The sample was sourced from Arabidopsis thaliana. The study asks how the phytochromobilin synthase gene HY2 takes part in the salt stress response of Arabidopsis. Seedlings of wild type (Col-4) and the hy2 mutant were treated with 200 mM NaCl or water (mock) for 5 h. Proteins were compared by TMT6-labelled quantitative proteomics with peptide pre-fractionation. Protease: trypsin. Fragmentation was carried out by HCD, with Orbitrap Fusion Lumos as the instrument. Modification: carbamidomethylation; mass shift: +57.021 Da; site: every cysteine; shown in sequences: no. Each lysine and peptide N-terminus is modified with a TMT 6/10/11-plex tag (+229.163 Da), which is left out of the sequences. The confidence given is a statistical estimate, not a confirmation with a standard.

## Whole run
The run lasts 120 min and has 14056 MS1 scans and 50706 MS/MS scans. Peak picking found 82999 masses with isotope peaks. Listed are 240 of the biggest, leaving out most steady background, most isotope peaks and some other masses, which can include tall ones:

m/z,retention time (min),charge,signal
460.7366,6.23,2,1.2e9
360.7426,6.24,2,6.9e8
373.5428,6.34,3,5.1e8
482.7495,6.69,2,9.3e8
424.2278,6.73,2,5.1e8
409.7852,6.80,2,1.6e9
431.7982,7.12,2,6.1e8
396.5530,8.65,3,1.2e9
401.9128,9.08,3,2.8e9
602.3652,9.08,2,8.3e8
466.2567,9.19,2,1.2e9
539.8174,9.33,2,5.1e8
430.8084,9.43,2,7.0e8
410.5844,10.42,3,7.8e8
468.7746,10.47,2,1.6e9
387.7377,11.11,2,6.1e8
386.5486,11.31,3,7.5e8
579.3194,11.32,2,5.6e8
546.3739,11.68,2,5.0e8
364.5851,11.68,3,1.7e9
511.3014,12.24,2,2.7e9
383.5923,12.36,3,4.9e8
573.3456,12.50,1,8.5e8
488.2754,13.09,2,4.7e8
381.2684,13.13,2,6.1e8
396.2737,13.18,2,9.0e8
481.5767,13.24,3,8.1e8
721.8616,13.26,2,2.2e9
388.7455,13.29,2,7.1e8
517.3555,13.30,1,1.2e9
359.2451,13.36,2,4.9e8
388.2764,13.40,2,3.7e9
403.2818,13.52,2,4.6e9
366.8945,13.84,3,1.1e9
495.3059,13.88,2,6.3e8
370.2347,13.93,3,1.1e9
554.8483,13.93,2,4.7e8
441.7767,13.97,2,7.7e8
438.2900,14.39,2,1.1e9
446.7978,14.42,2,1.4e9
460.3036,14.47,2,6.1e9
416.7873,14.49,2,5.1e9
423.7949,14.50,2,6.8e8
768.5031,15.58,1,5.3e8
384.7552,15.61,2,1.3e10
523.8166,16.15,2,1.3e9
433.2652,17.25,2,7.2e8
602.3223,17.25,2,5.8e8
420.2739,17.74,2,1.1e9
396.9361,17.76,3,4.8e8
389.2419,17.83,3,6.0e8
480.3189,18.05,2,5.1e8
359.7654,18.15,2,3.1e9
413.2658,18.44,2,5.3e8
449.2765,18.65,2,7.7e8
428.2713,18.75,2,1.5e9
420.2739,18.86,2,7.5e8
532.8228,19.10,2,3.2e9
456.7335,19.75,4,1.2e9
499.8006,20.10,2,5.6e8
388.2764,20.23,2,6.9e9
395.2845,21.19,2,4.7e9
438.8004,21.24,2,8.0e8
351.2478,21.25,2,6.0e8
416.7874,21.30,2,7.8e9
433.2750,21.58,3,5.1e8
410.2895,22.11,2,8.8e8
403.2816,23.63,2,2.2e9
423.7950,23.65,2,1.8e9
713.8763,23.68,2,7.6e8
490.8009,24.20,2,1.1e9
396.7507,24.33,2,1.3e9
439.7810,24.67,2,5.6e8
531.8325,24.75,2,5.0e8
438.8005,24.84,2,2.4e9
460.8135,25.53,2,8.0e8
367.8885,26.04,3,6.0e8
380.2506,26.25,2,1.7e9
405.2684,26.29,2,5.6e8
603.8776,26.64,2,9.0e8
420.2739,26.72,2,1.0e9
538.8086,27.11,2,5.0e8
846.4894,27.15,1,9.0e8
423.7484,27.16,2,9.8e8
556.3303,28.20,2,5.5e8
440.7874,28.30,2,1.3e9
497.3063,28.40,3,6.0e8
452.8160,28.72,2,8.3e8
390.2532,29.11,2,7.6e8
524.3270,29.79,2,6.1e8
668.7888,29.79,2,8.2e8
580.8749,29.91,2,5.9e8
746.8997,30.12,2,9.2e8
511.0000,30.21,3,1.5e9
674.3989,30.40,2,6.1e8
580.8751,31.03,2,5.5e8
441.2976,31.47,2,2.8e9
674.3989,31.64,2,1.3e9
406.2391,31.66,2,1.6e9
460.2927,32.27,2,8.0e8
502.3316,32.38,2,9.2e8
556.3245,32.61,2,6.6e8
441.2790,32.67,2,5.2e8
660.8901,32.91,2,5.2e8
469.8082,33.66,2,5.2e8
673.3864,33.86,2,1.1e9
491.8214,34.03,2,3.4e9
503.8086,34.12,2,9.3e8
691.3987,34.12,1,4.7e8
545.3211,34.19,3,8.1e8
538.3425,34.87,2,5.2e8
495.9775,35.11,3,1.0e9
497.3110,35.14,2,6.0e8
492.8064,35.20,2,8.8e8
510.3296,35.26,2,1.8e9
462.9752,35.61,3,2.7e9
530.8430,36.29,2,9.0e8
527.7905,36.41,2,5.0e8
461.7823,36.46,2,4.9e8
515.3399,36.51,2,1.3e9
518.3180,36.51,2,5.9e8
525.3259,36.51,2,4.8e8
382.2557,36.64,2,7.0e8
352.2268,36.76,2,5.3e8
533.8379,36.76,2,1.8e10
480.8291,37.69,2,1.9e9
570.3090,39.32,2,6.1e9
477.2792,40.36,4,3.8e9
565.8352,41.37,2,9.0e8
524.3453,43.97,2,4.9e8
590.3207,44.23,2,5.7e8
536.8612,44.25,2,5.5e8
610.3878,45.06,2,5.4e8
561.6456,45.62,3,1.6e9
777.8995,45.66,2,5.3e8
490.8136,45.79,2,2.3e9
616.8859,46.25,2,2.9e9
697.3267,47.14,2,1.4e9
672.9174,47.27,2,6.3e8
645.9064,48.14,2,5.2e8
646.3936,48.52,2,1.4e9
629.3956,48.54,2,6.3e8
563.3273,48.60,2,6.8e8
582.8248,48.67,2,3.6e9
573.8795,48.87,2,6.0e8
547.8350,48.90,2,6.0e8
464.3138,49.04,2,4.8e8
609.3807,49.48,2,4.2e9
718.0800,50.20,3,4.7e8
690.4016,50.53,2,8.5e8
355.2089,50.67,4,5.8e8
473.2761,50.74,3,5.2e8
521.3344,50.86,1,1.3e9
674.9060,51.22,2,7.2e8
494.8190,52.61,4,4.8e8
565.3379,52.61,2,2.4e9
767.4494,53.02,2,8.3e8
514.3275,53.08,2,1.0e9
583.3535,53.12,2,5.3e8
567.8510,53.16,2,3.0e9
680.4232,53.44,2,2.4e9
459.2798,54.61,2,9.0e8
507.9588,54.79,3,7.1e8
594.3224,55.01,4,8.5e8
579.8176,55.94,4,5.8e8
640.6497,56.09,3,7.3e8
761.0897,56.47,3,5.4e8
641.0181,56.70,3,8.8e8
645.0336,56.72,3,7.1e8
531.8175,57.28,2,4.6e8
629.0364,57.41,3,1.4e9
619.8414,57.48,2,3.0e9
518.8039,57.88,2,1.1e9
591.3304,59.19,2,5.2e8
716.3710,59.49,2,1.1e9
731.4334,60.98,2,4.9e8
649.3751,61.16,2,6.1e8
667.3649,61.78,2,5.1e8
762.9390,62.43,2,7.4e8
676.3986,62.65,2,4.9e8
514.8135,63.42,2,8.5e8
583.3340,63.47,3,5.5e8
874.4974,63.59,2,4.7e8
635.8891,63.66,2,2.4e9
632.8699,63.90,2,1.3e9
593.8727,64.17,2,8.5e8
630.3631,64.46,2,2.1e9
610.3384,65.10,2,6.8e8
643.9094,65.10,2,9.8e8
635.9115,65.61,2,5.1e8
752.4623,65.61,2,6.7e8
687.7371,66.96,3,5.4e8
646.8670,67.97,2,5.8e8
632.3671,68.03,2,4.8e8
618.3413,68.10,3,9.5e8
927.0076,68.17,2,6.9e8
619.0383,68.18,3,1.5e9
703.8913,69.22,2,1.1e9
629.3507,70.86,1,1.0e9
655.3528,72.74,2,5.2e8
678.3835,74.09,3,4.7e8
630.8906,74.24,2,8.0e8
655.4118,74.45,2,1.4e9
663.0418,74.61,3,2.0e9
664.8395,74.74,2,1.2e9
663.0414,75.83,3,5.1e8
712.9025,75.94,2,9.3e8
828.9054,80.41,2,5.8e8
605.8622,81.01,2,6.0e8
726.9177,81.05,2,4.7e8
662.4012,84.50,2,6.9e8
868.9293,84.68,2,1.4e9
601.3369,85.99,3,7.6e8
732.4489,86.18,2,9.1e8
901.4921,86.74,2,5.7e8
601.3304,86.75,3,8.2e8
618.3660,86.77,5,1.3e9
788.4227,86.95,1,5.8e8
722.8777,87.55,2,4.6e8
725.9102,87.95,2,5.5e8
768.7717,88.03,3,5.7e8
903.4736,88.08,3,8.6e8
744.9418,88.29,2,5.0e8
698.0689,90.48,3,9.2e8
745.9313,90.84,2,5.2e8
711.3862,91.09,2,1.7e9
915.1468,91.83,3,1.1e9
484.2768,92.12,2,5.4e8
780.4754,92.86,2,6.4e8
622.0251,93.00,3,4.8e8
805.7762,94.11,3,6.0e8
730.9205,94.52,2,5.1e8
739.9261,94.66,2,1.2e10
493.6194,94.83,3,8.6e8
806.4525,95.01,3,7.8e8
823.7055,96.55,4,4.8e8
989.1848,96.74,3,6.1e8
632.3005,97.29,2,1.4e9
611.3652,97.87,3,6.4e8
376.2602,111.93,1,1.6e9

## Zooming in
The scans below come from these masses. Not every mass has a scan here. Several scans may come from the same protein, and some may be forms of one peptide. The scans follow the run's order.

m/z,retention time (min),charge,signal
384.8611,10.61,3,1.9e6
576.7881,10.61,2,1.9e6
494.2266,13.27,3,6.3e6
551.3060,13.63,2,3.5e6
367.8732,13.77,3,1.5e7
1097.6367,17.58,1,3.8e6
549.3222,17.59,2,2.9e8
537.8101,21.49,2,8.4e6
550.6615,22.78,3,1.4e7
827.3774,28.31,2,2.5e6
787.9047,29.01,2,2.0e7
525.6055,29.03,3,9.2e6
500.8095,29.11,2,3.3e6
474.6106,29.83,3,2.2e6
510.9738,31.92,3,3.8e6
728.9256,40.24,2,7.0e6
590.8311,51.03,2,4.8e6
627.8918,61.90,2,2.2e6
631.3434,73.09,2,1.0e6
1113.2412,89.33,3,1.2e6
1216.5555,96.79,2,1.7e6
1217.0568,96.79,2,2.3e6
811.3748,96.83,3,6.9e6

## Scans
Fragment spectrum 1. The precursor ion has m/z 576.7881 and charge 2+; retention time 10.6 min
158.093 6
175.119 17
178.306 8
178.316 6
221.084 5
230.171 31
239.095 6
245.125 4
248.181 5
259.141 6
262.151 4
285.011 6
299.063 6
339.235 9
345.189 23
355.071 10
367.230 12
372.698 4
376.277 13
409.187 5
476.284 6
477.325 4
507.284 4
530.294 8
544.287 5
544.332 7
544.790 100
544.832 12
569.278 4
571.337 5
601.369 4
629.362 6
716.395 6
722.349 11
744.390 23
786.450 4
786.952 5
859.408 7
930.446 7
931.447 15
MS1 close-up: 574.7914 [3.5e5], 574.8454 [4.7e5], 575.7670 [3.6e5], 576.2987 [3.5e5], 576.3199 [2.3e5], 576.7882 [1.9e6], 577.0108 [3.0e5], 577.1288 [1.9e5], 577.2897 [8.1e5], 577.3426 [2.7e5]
Proposed sequence: HYVDM(+15.99)SR
Estimated confidence: 0.99
Protein: Coatomer subunit delta (At5g05010, Q93Y22)
Identified fragments: y1-NH3 (158.093) | y1 (175.119) | cleaved tag (230.171) | y2-NH3 (245.125) | y2 (262.151) | a1 (339.235) | y3-CH4SO (345.189) | b1 (367.230) | b4(2+) (372.698) | y3 (409.187) | b2 (530.294) | precursor-CH4SO(2+) (544.790) | a3 (601.369) | b3 (629.362) | a4 (716.395) | y6-CH4SO (722.349) | b4 (744.390)

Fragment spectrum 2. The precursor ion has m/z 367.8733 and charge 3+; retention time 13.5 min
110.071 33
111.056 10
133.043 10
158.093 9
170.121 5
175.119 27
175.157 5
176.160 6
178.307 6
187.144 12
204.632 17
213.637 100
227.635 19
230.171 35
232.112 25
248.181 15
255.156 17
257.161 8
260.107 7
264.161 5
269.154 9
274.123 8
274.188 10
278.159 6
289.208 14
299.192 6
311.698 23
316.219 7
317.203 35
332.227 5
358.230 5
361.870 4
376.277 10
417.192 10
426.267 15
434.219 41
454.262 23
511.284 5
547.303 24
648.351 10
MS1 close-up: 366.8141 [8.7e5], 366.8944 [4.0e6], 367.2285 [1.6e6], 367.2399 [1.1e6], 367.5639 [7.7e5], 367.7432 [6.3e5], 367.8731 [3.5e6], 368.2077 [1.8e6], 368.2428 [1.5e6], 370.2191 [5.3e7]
Proposed sequence: SHTLCVR
Estimated confidence: 0.99
Protein: Large ribosomal subunit protein eL37z (RPL37A, Q8LFH7) (or a close relative)
Identified fragments: immonium H (110.071) | immonium C(cam) (133.043) | y1-NH3 (158.093) | y1 (175.119) | b2(2+) (227.635) | cleaved tag (230.171) | int CV-CO (232.112) | y2-NH3 (257.161) | int CV (260.107) | b3-H2O(2+) (269.154) | int LC (274.123) | y2 (274.188) | b3(2+) (278.159) | a1 (289.208) | b1 (317.203) | precursor-H2O(3+) (361.870) | y3-NH3 (417.192) | a2 (426.267) | y3 (434.219) | b2 (454.262) | y4 (547.303) | y5 (648.351)

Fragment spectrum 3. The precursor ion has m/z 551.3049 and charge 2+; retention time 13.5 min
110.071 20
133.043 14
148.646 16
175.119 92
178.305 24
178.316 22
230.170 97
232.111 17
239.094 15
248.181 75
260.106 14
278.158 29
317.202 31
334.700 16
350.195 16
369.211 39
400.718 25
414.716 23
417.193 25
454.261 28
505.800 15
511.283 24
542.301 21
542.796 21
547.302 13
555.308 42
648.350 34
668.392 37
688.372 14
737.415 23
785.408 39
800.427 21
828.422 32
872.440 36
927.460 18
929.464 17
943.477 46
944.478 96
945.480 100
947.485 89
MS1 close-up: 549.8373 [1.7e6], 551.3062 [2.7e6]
The same neutral mass as scan 2, in a different charge state and at about the same time. The peaks in common include that scan's b1, b2, y1, y4 and y5.
Proposed sequence: SHTLCVR
Estimated confidence: 0.99
Protein: Large ribosomal subunit protein eL37z (RPL37A, Q8LFH7) (or a close relative)
Identified fragments: immonium H (110.071) | immonium C(cam) (133.043) | y1 (175.119) | cleaved tag (230.170) | b1 (317.202) | b4(2+) (334.700) | b5(2+) (414.716) | y3-NH3 (417.193) | b2 (454.261) | precursor-H2O(2+) (542.301) | precursor-NH3(2+) (542.796) | y4 (547.302) | b3 (555.308) | y5 (648.350) | b4 (668.392) | y6 (785.408) | a5 (800.427) | b5 (828.422)

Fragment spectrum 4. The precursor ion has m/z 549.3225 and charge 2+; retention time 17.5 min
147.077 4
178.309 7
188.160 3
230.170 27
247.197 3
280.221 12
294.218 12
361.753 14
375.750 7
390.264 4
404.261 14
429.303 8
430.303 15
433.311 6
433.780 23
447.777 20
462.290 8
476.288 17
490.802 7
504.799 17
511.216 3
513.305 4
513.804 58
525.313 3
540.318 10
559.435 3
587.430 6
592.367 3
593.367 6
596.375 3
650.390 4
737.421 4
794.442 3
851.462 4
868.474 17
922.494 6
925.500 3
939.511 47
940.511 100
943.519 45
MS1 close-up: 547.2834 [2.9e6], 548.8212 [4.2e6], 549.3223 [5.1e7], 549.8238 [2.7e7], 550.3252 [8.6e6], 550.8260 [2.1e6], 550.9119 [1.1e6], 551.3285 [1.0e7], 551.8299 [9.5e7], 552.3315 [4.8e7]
Proposed sequence: KYGSGGA
Estimated confidence: 0.90
Protein: ADP,ATP carrier protein 2, mitochondrial (AAC2, P40941) (or a close relative)
Identified fragments: y2 (147.077) | cleaved tag (230.170) | b4(2+) (447.777) | b5(2+) (476.288) | b6(2+) (504.799) | y6 (511.216) | precursor-H2O(2+) (540.318) | a1 (559.435) | b1 (587.430)

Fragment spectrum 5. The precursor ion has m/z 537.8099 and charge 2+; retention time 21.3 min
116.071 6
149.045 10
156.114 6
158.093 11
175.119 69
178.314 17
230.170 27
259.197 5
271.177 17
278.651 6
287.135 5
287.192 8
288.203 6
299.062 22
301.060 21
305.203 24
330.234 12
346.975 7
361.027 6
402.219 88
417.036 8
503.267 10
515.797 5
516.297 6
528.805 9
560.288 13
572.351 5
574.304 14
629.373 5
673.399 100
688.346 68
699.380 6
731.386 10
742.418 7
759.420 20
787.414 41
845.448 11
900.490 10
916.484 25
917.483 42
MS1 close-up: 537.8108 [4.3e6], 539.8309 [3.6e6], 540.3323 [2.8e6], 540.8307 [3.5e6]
Proposed sequence: GN(+0.98)TANVIR
Estimated confidence: 0.99
Protein: ADP,ATP carrier protein 2, mitochondrial (AAC2, P40941) (or a close relative)
Identified fragments: y1-NH3 (158.093) | y1 (175.119) | cleaved tag (230.170) | a1 (259.197) | y2-NH3 (271.177) | int TAN (287.135) | b1 (287.192) | y2 (288.203) | b2 (402.219) | b3 (503.267) | precursor-H2O(2+) (528.805) | y5 (572.351) | b4 (574.304) | y6 (673.399) | b5 (688.346) | a6 (759.420) | b6 (787.414)

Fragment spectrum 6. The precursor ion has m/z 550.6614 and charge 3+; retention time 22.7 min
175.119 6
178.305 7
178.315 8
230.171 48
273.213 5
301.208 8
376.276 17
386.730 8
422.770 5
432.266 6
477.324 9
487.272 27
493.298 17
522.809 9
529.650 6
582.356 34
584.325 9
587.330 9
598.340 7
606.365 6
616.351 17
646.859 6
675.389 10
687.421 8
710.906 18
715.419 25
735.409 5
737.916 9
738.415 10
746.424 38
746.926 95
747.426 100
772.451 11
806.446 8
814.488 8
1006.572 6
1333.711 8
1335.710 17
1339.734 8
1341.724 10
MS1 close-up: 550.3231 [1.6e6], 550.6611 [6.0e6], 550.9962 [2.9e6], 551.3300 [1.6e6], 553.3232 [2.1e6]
Proposed sequence: AADKAEETK
Estimated confidence: 0.99
Protein: Late embryogenesis abundant protein (LEA) family protein (AXX17_At5g42430, A0A178UQA5)
Identified fragments: cleaved tag (230.171) | a1 (273.213) | b1 (301.208) | y1 (376.276) | b4(2+) (422.770) | y2 (477.324) | b3 (487.272) | b6(2+) (522.809) | y6(2+) (582.356) | b7(2+) (587.330) | y3 (606.365) | y8(2+) (675.389) | y4 (735.409) | y5 (806.446)

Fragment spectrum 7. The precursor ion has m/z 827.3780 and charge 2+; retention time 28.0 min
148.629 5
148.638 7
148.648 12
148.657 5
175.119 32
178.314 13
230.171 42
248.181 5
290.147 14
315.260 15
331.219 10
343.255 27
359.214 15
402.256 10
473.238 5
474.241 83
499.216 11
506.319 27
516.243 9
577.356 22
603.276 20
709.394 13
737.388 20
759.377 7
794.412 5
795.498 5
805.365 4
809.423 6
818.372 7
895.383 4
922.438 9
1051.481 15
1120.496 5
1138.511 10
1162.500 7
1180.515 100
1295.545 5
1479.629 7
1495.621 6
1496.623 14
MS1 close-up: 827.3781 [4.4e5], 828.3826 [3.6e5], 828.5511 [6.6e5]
Proposed sequence: EDPSTYESPEDR
Estimated confidence: 0.99
Protein: Uncharacterized protein (A0MDJ6)
Identified fragments: y1 (175.119) | cleaved tag (230.171) | y2 (290.147) | a1 (331.219) | b1 (359.214) | b2 (474.241) | y4-NH3 (499.216) | y4 (516.243) | y5 (603.276) | b5 (759.377) | precursor-H2O(2+) (818.372) | y7 (895.383) | b6 (922.438) | b7 (1051.481) | b8-H2O (1120.496) | b8 (1138.511) | y10-H2O (1162.500) | y10 (1180.515) | y11 (1295.545) | b11 (1479.629)

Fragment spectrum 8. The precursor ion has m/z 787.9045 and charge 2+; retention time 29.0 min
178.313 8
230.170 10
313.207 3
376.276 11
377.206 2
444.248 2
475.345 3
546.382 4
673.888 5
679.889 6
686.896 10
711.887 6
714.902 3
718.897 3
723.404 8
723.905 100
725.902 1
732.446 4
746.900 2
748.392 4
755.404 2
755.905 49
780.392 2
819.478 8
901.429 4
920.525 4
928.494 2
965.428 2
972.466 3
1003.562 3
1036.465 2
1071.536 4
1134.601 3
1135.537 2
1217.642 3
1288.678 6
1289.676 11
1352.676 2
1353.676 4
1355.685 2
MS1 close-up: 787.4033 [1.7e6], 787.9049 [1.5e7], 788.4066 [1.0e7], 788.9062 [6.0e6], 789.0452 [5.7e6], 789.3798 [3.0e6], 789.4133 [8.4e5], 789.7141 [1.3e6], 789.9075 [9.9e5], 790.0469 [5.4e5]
Proposed sequence: M(+15.99)MM(+15.99)TSGEAVK
Estimated confidence: 0.45
Competing matches: M(+15.99)M(+15.99)MTSGEAVK 0.40
The doubt is over which residue is modified.
Protein: ADP,ATP carrier protein 2, mitochondrial (AAC2, P40941) (or a close relative)
Identified fragments under the best match: cleaved tag (230.170) | y1 (376.276) | b1 (377.206) | b2-CH4SO (444.248) | y2 (475.345) | y3 (546.382) | y5 (732.446) | precursor-CH4SO(2+) (755.905) | y6 (819.478) | y7 (920.525) | b7-CH4SO (965.428) | y8-CH4SO (1003.562) | b8-CH4SO (1036.465) | y9-CH4SO (1134.601) | b9-CH4SO (1135.537)

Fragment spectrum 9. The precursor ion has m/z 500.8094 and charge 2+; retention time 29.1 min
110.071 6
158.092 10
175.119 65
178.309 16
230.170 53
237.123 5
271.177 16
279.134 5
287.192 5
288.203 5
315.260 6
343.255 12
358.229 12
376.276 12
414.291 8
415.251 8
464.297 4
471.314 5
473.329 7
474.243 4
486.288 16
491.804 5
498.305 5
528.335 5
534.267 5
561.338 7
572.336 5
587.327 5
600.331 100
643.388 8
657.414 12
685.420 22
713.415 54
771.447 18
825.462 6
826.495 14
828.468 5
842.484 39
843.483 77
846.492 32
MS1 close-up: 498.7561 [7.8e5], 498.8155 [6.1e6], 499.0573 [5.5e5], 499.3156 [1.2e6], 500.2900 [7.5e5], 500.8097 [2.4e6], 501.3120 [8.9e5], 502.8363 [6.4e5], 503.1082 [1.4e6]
Proposed sequence: GAGANILR
Estimated confidence: 0.99
Protein: ADP,ATP carrier protein 2, mitochondrial (AAC2, P40941) (or a close relative)
Identified fragments: y1-NH3 (158.092) | y1 (175.119) | cleaved tag (230.170) | y2-NH3 (271.177) | b1 (287.192) | y2 (288.203) | b2 (358.229) | b3 (415.251) | b4 (486.288) | precursor-H2O(2+) (491.804) | y4-NH3 (498.305) | a5 (572.336) | b5 (600.331) | y6 (643.388) | a6 (685.420) | b6 (713.415) | b7 (826.495)

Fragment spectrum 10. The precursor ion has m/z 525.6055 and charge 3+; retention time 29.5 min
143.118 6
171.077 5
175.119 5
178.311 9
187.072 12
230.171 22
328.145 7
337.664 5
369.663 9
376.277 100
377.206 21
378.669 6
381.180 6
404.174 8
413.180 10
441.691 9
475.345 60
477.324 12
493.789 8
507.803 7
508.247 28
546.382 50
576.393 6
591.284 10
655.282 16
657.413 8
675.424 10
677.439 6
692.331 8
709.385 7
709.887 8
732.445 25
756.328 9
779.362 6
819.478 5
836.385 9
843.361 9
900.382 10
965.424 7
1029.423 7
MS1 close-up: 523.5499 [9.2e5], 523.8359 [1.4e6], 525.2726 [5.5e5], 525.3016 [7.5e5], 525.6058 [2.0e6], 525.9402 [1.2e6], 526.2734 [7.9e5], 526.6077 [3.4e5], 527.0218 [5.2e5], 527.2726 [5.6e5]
Proposed sequence: M(+15.99)MM(+15.99)TSGEAVK
Estimated confidence: 0.95
Protein: ADP,ATP carrier protein 2, mitochondrial (AAC2, P40941) (or a close relative)
Identified fragments: int GE (187.072) | cleaved tag (230.171) | y1 (376.277) | b1 (377.206) | y2 (475.345) | b2 (508.247) | y3 (546.382) | b3-CH4SO (591.284) | b3 (655.282) | y4-H2O (657.413) | y4 (675.424) | b4-CH4SO (692.331) | y5 (732.445) | b4 (756.328) | b5-CH4SO (779.362) | y6 (819.478) | b6-CH4SO (836.385) | b5 (843.361) | b6 (900.382) | b7-CH4SO (965.424) | b7 (1029.423)

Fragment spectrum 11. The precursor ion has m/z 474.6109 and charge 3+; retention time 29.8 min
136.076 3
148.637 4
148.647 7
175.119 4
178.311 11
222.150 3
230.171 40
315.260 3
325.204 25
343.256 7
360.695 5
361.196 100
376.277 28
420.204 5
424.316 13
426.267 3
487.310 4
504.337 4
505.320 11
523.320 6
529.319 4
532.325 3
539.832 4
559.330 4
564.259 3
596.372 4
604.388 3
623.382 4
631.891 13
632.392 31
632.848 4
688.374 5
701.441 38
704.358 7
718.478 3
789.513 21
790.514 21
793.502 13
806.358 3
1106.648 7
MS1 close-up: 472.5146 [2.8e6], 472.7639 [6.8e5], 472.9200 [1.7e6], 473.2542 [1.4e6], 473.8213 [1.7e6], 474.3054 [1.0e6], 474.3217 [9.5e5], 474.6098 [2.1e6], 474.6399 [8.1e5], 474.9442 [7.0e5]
Proposed sequence: GRYDPVEK
Estimated confidence: 0.99
Protein: Late embryogenesis abundant protein (LEA) family protein (AXX17_At5g42430, A0A178UQA5)
Identified fragments: immonium Y (136.076) | b2(2+) (222.150) | cleaved tag (230.171) | b4(2+) (361.196) | y1 (376.277) | b2-NH3 (426.267) | y2-H2O (487.310) | y2 (505.320) | y3 (604.388) | y4 (701.441) | b4-NH3 (704.358)

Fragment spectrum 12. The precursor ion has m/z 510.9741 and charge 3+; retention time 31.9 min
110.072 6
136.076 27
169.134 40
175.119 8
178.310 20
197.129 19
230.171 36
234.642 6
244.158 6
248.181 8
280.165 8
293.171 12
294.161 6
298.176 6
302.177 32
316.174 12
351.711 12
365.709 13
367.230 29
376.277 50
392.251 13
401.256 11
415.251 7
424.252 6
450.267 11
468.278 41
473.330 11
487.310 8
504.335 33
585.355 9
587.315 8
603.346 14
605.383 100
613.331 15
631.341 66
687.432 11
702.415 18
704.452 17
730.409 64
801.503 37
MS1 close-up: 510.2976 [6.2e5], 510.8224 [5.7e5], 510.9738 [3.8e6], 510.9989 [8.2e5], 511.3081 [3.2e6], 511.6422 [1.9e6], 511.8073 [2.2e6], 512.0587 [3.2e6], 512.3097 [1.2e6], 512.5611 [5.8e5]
Proposed sequence: HTYVPVTQK
Estimated confidence: 0.99
Protein: Aspartic proteinase A1 (APA1, O65390)
Identified fragments: immonium H (110.072) | immonium Y (136.076) | int VP-CO (169.134) | int VP (197.129) | cleaved tag (230.171) | b2(2+) (234.642) | y2-NH3(2+) (244.158) | int PVT-H2O (280.165) | int PVT (298.176) | b3(2+) (316.174) | b4(2+) (365.709) | b1 (367.230) | y1 (376.277) | y5-H2O(2+) (392.251) | y5(2+) (401.256) | b2-H2O (450.267) | b2 (468.278) | y2-NH3 (487.310) | y2 (504.335) | a3 (603.346) | y3 (605.383) | b3-H2O (613.331) | b3 (631.341) | y4-NH3 (687.432) | a4 (702.415) | y4 (704.452) | b4 (730.409) | y5 (801.503)

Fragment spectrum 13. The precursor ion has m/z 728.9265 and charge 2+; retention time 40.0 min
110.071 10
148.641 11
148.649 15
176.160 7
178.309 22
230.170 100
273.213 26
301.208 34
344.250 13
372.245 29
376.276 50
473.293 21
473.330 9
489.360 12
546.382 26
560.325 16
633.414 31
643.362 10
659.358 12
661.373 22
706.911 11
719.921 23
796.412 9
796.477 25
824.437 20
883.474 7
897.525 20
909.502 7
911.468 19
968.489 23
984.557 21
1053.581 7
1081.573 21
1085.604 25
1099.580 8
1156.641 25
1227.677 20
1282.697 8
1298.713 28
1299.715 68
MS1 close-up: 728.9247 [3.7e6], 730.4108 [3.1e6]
Proposed sequence: AATSTYSGLK
Estimated confidence: 0.99
Protein: Coatomer subunit delta (At5g05010, Q93Y22)
Identified fragments: cleaved tag (230.170) | a1 (273.213) | b1 (301.208) | a2 (344.250) | b2 (372.245) | y1 (376.276) | b3 (473.293) | y2 (489.360) | y3 (546.382) | b4 (560.325) | y4 (633.414) | b5-H2O (643.362) | b5 (661.373) | precursor-H2O(2+) (719.921) | y5 (796.477) | b6 (824.437) | a7 (883.474) | y6 (897.525) | b7 (911.468) | b8 (968.489) | y7 (984.557) | a9 (1053.581) | b9 (1081.573) | y8 (1085.604) | y9 (1156.641)

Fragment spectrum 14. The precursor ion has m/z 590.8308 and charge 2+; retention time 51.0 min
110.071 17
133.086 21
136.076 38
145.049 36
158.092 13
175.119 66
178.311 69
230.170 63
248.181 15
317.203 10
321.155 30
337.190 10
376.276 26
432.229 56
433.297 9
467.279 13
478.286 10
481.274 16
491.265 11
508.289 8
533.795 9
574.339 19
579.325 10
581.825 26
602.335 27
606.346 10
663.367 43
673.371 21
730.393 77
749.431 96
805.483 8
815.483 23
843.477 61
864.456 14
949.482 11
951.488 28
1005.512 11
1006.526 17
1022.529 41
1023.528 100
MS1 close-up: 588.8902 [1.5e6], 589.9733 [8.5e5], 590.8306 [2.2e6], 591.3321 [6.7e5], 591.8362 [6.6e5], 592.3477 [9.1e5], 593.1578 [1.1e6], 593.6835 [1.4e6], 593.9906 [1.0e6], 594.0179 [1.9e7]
Proposed sequence: SDGIAGLYR
Estimated confidence: 0.99
Protein: ADP,ATP carrier protein 2, mitochondrial (AAC2, P40941)
Identified fragments: immonium Y (136.076) | y1-NH3 (158.092) | y1 (175.119) | cleaved tag (230.170) | b1 (317.203) | y2-NH3 (321.155) | b2 (432.229) | y4-NH3 (491.265) | y4 (508.289) | a4 (574.339) | y5 (579.325) | precursor-H2O(2+) (581.825) | b4 (602.335) | b5 (673.371) | b6 (730.393) | y7 (749.431) | a7 (815.483) | b7 (843.477) | y8 (864.456)

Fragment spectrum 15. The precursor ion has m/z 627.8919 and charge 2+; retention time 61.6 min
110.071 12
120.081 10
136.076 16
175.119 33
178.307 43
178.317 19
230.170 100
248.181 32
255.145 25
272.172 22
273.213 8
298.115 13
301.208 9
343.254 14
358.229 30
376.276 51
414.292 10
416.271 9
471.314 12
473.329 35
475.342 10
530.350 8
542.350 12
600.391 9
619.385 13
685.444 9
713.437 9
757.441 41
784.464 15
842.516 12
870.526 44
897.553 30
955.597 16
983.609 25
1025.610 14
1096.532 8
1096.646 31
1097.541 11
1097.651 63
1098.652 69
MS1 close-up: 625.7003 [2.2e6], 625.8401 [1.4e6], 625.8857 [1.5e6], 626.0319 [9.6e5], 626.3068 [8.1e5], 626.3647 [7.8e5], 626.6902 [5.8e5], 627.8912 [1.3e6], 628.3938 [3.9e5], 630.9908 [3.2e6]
Proposed sequence: QLASQLIPR
Estimated confidence: 0.99
Protein: hypothetical protein (AT9943_LOCUS8433, A0A7G2EF98)
Identified fragments: y1 (175.119) | cleaved tag (230.170) | y2-NH3 (255.145) | y2 (272.172) | b1 (358.229) | b2 (471.314) | b3 (542.350) | y6 (713.437) | b5 (757.441) | y7 (784.464) | b6 (870.526) | y8 (897.553) | b7 (983.609)

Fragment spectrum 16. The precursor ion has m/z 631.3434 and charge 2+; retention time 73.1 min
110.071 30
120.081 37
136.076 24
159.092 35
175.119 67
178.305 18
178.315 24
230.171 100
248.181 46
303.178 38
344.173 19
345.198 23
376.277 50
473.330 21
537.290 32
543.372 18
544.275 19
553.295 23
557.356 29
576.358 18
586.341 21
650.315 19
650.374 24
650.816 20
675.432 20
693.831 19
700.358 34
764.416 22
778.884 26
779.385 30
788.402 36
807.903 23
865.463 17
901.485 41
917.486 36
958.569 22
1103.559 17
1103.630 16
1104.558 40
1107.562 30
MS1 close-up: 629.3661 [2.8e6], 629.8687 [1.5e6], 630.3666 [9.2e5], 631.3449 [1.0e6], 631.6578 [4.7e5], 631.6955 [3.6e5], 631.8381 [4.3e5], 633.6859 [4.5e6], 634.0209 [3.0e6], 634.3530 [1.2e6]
Proposed sequence: DEGIGSLWR
Estimated confidence: 0.95
Protein: ADP,ATP carrier protein 2, mitochondrial (AAC2, P40941)
Identified fragments: immonium W (159.092) | y1 (175.119) | cleaved tag (230.171) | y2-NH3 (344.173) | b1 (345.198) | b6 (788.402) | b7 (901.485) | y8 (917.486)

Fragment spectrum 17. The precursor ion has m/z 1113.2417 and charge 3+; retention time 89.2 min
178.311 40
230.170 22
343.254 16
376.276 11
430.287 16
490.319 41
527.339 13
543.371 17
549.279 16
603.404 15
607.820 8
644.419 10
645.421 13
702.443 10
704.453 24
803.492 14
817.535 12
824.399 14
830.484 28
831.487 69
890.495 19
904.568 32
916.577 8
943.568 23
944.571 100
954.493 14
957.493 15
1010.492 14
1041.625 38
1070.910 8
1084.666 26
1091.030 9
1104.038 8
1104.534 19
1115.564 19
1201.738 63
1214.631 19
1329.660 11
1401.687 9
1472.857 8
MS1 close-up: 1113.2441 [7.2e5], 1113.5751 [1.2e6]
Proposed sequence: LPSPM(+15.99)GESAVDCAQLSTM(+15.99)PTVSLTIGGK
Estimated confidence: 0.90
Protein: Aspartic proteinase A1 (APA1, O65390)
Identified fragments: cleaved tag (230.170) | b1 (343.254) | y1 (376.276) | y3 (490.319) | b3 (527.339) | y4 (603.404) | y5 (704.453) | y6 (817.535) | y7 (904.568) | b7 (957.493) | b9 (1115.564) | y10 (1201.738) | b10 (1214.631) | b11 (1329.660) | y13-CH4SO (1472.857)

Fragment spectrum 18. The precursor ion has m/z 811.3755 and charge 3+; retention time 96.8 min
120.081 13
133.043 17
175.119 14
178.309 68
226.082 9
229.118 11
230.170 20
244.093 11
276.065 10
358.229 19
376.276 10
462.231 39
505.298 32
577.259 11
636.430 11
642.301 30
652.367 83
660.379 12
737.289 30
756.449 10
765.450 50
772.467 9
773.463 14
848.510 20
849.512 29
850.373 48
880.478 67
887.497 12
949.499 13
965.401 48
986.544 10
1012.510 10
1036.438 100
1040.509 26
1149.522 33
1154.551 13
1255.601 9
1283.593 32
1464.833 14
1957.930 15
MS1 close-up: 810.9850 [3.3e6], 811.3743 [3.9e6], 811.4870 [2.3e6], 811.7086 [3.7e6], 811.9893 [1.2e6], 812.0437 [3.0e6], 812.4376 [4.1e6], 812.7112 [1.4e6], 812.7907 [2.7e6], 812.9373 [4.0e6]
Proposed sequence: QFFLDCNEIADLCDSAER
Estimated confidence: 0.99
Protein: Serine/threonine-protein phosphatase BSL2 (BSL2, Q9SJF0) (or a close relative)
Identified fragments: immonium F (120.081) | immonium C(cam) (133.043) | y1 (175.119) | int NE-H2O (226.082) | int LD (229.118) | cleaved tag (230.170) | int NE (244.093) | int DC (276.065) | b1 (358.229) | y4 (462.231) | b2 (505.298) | y5 (577.259) | b3 (652.367) | y6 (737.289) | b4 (765.450) | y7 (850.373) | b5 (880.478) | y8 (965.401) | a6 (1012.510) | y9 (1036.438) | b6 (1040.509) | y10 (1149.522) | b7 (1154.551) | a8 (1255.601) | b8 (1283.593)

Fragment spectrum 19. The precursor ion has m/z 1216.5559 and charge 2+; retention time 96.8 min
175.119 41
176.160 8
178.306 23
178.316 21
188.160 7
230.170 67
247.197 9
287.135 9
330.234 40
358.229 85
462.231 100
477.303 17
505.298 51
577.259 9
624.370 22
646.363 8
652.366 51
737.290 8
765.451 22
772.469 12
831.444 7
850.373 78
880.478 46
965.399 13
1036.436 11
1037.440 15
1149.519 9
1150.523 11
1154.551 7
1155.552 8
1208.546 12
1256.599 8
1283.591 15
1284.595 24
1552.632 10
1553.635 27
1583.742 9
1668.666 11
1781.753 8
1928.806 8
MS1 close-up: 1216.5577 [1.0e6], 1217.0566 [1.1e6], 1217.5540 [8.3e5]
Same neutral mass as scan 18, at another charge and at about the same time. Shared peaks include that scan's y1, y4, y5, y6, y7, y8, y9 and y10.
Proposed sequence: QFFLDCNEIADLCDSAER
Estimated confidence: 0.99
Protein: Serine/threonine-protein phosphatase BSL2 (BSL2, Q9SJF0) (or a close relative)
Identified fragments: y1 (175.119) | cleaved tag (230.170) | y2-NH3 (287.135) | a1 (330.234) | b1 (358.229) | y4 (462.231) | a2 (477.303) | b2 (505.298) | y5 (577.259) | a3 (624.370) | b3 (652.366) | y6 (737.290) | b4 (765.451) | y7 (850.373) | b5 (880.478) | y8 (965.399) | y9 (1036.436) | y10 (1149.519) | y10 isotope (1150.523) | b7 (1154.551) | b7 isotope (1155.552) | b8 (1283.591) | b8 isotope (1284.595) | y13 (1552.632)

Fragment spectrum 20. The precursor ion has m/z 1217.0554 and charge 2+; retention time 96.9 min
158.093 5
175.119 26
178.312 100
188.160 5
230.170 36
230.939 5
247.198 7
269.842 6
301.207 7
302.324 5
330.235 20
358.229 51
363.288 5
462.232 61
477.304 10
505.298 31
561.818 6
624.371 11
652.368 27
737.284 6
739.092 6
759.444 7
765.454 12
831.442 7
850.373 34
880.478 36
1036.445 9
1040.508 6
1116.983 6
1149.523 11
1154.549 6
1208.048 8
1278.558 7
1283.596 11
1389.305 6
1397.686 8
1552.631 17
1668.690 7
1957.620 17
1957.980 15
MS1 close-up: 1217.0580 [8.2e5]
Proposed sequence: QFFLDCNEIADLCDSAER with an M+1 precursor
Estimated confidence: 0.99
Protein: Serine/threonine-protein phosphatase BSL2 (BSL2, Q9SJF0) (or a close relative)
Identified fragments: y1-NH3 (158.093) | y1 (175.119) | cleaved tag (230.170) | a1 (330.235) | b1 (358.229) | y4 (462.232) | a2 (477.304) | b2 (505.298) | a3 (624.371) | b3 (652.368) | y6 (737.284) | b4 (765.454) | y7 (850.373) | b5 (880.478) | y9 (1036.445) | b6 (1040.508) | y10 (1149.523) | b7 (1154.549) | precursor-NH3(2+) (1208.048) | y11 (1278.558) | b8 (1283.596) | y13 (1552.631)

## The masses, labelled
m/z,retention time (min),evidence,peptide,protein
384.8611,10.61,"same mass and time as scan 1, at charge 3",HYVDM(+15.99)SR,At5g05010
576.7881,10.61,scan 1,HYVDM(+15.99)SR,At5g05010
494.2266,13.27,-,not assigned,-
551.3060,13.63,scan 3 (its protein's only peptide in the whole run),SHTLCVR,RPL37A (or a close relative) (rests on one peptide)
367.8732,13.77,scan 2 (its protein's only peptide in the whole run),SHTLCVR,RPL37A (or a close relative) (rests on one peptide)
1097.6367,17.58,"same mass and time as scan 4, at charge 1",KYGSGGA,AAC2 (or a close relative)
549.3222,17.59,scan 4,KYGSGGA,AAC2 (or a close relative)
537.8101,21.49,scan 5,GN(+0.98)TANVIR,AAC2 (or a close relative)
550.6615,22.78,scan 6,AADKAEETK,Late embryogenesis abundant protein (LEA) family protein (A0A178UQA5)
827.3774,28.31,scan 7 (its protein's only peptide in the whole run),EDPSTYESPEDR,Uncharacterized protein (A0MDJ6) (rests on one peptide)
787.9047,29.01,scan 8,M(+15.99)MM(+15.99)TSGEAVK (site uncertain),AAC2 (or a close relative)
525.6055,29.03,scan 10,M(+15.99)MM(+15.99)TSGEAVK,AAC2 (or a close relative)
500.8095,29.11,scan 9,GAGANILR,AAC2 (or a close relative)
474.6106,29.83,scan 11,GRYDPVEK,Late embryogenesis abundant protein (LEA) family protein (A0A178UQA5)
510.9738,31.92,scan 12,HTYVPVTQK,APA1
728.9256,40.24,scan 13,AATSTYSGLK,At5g05010
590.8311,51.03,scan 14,SDGIAGLYR,AAC2
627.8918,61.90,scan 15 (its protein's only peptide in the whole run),QLASQLIPR,hypothetical protein (A0A7G2EF98) (rests on one peptide)
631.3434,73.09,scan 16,DEGIGSLWR,AAC2
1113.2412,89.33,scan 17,LPSPM(+15.99)GESAVDCAQLSTM(+15.99)PTVSLTIGGK,APA1
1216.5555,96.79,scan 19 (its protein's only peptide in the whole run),QFFLDCNEIADLCDSAER,BSL2 (or a close relative) (rests on one peptide)
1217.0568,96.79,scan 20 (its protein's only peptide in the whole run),QFFLDCNEIADLCDSAER with an M+1 precursor,BSL2 (or a close relative) (rests on one peptide)
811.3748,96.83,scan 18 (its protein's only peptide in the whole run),QFFLDCNEIADLCDSAER,BSL2 (or a close relative) (rests on one peptide)

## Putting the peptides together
- Scans 1 and 13: 2 peptides of Coatomer subunit delta (At5g05010, Q93Y22). These scans cover residues 20-26 and 487-496 of its 527 residues.
- Scans 4, 5, 8, 9, 10, 14 and 16: 6 peptides of ADP,ATP carrier protein 2, mitochondrial (AAC2, P40941). These scans cover residues 141-157, 246-254, 318-327, 350-357 and 379-385 of its 385 residues. 4 of the peptides could also come from a close relative.
- Scans 6 and 11: 2 peptides of Late embryogenesis abundant protein (LEA) family protein (AXX17_At5g42430, A0A178UQA5). These scans cover residues 49-56 and 242-250 of its 342 residues.
- Scans 12 and 17: 2 peptides of Aspartic proteinase A1 (APA1, O65390). These scans cover residues 250-258 and 414-441 of its 506 residues.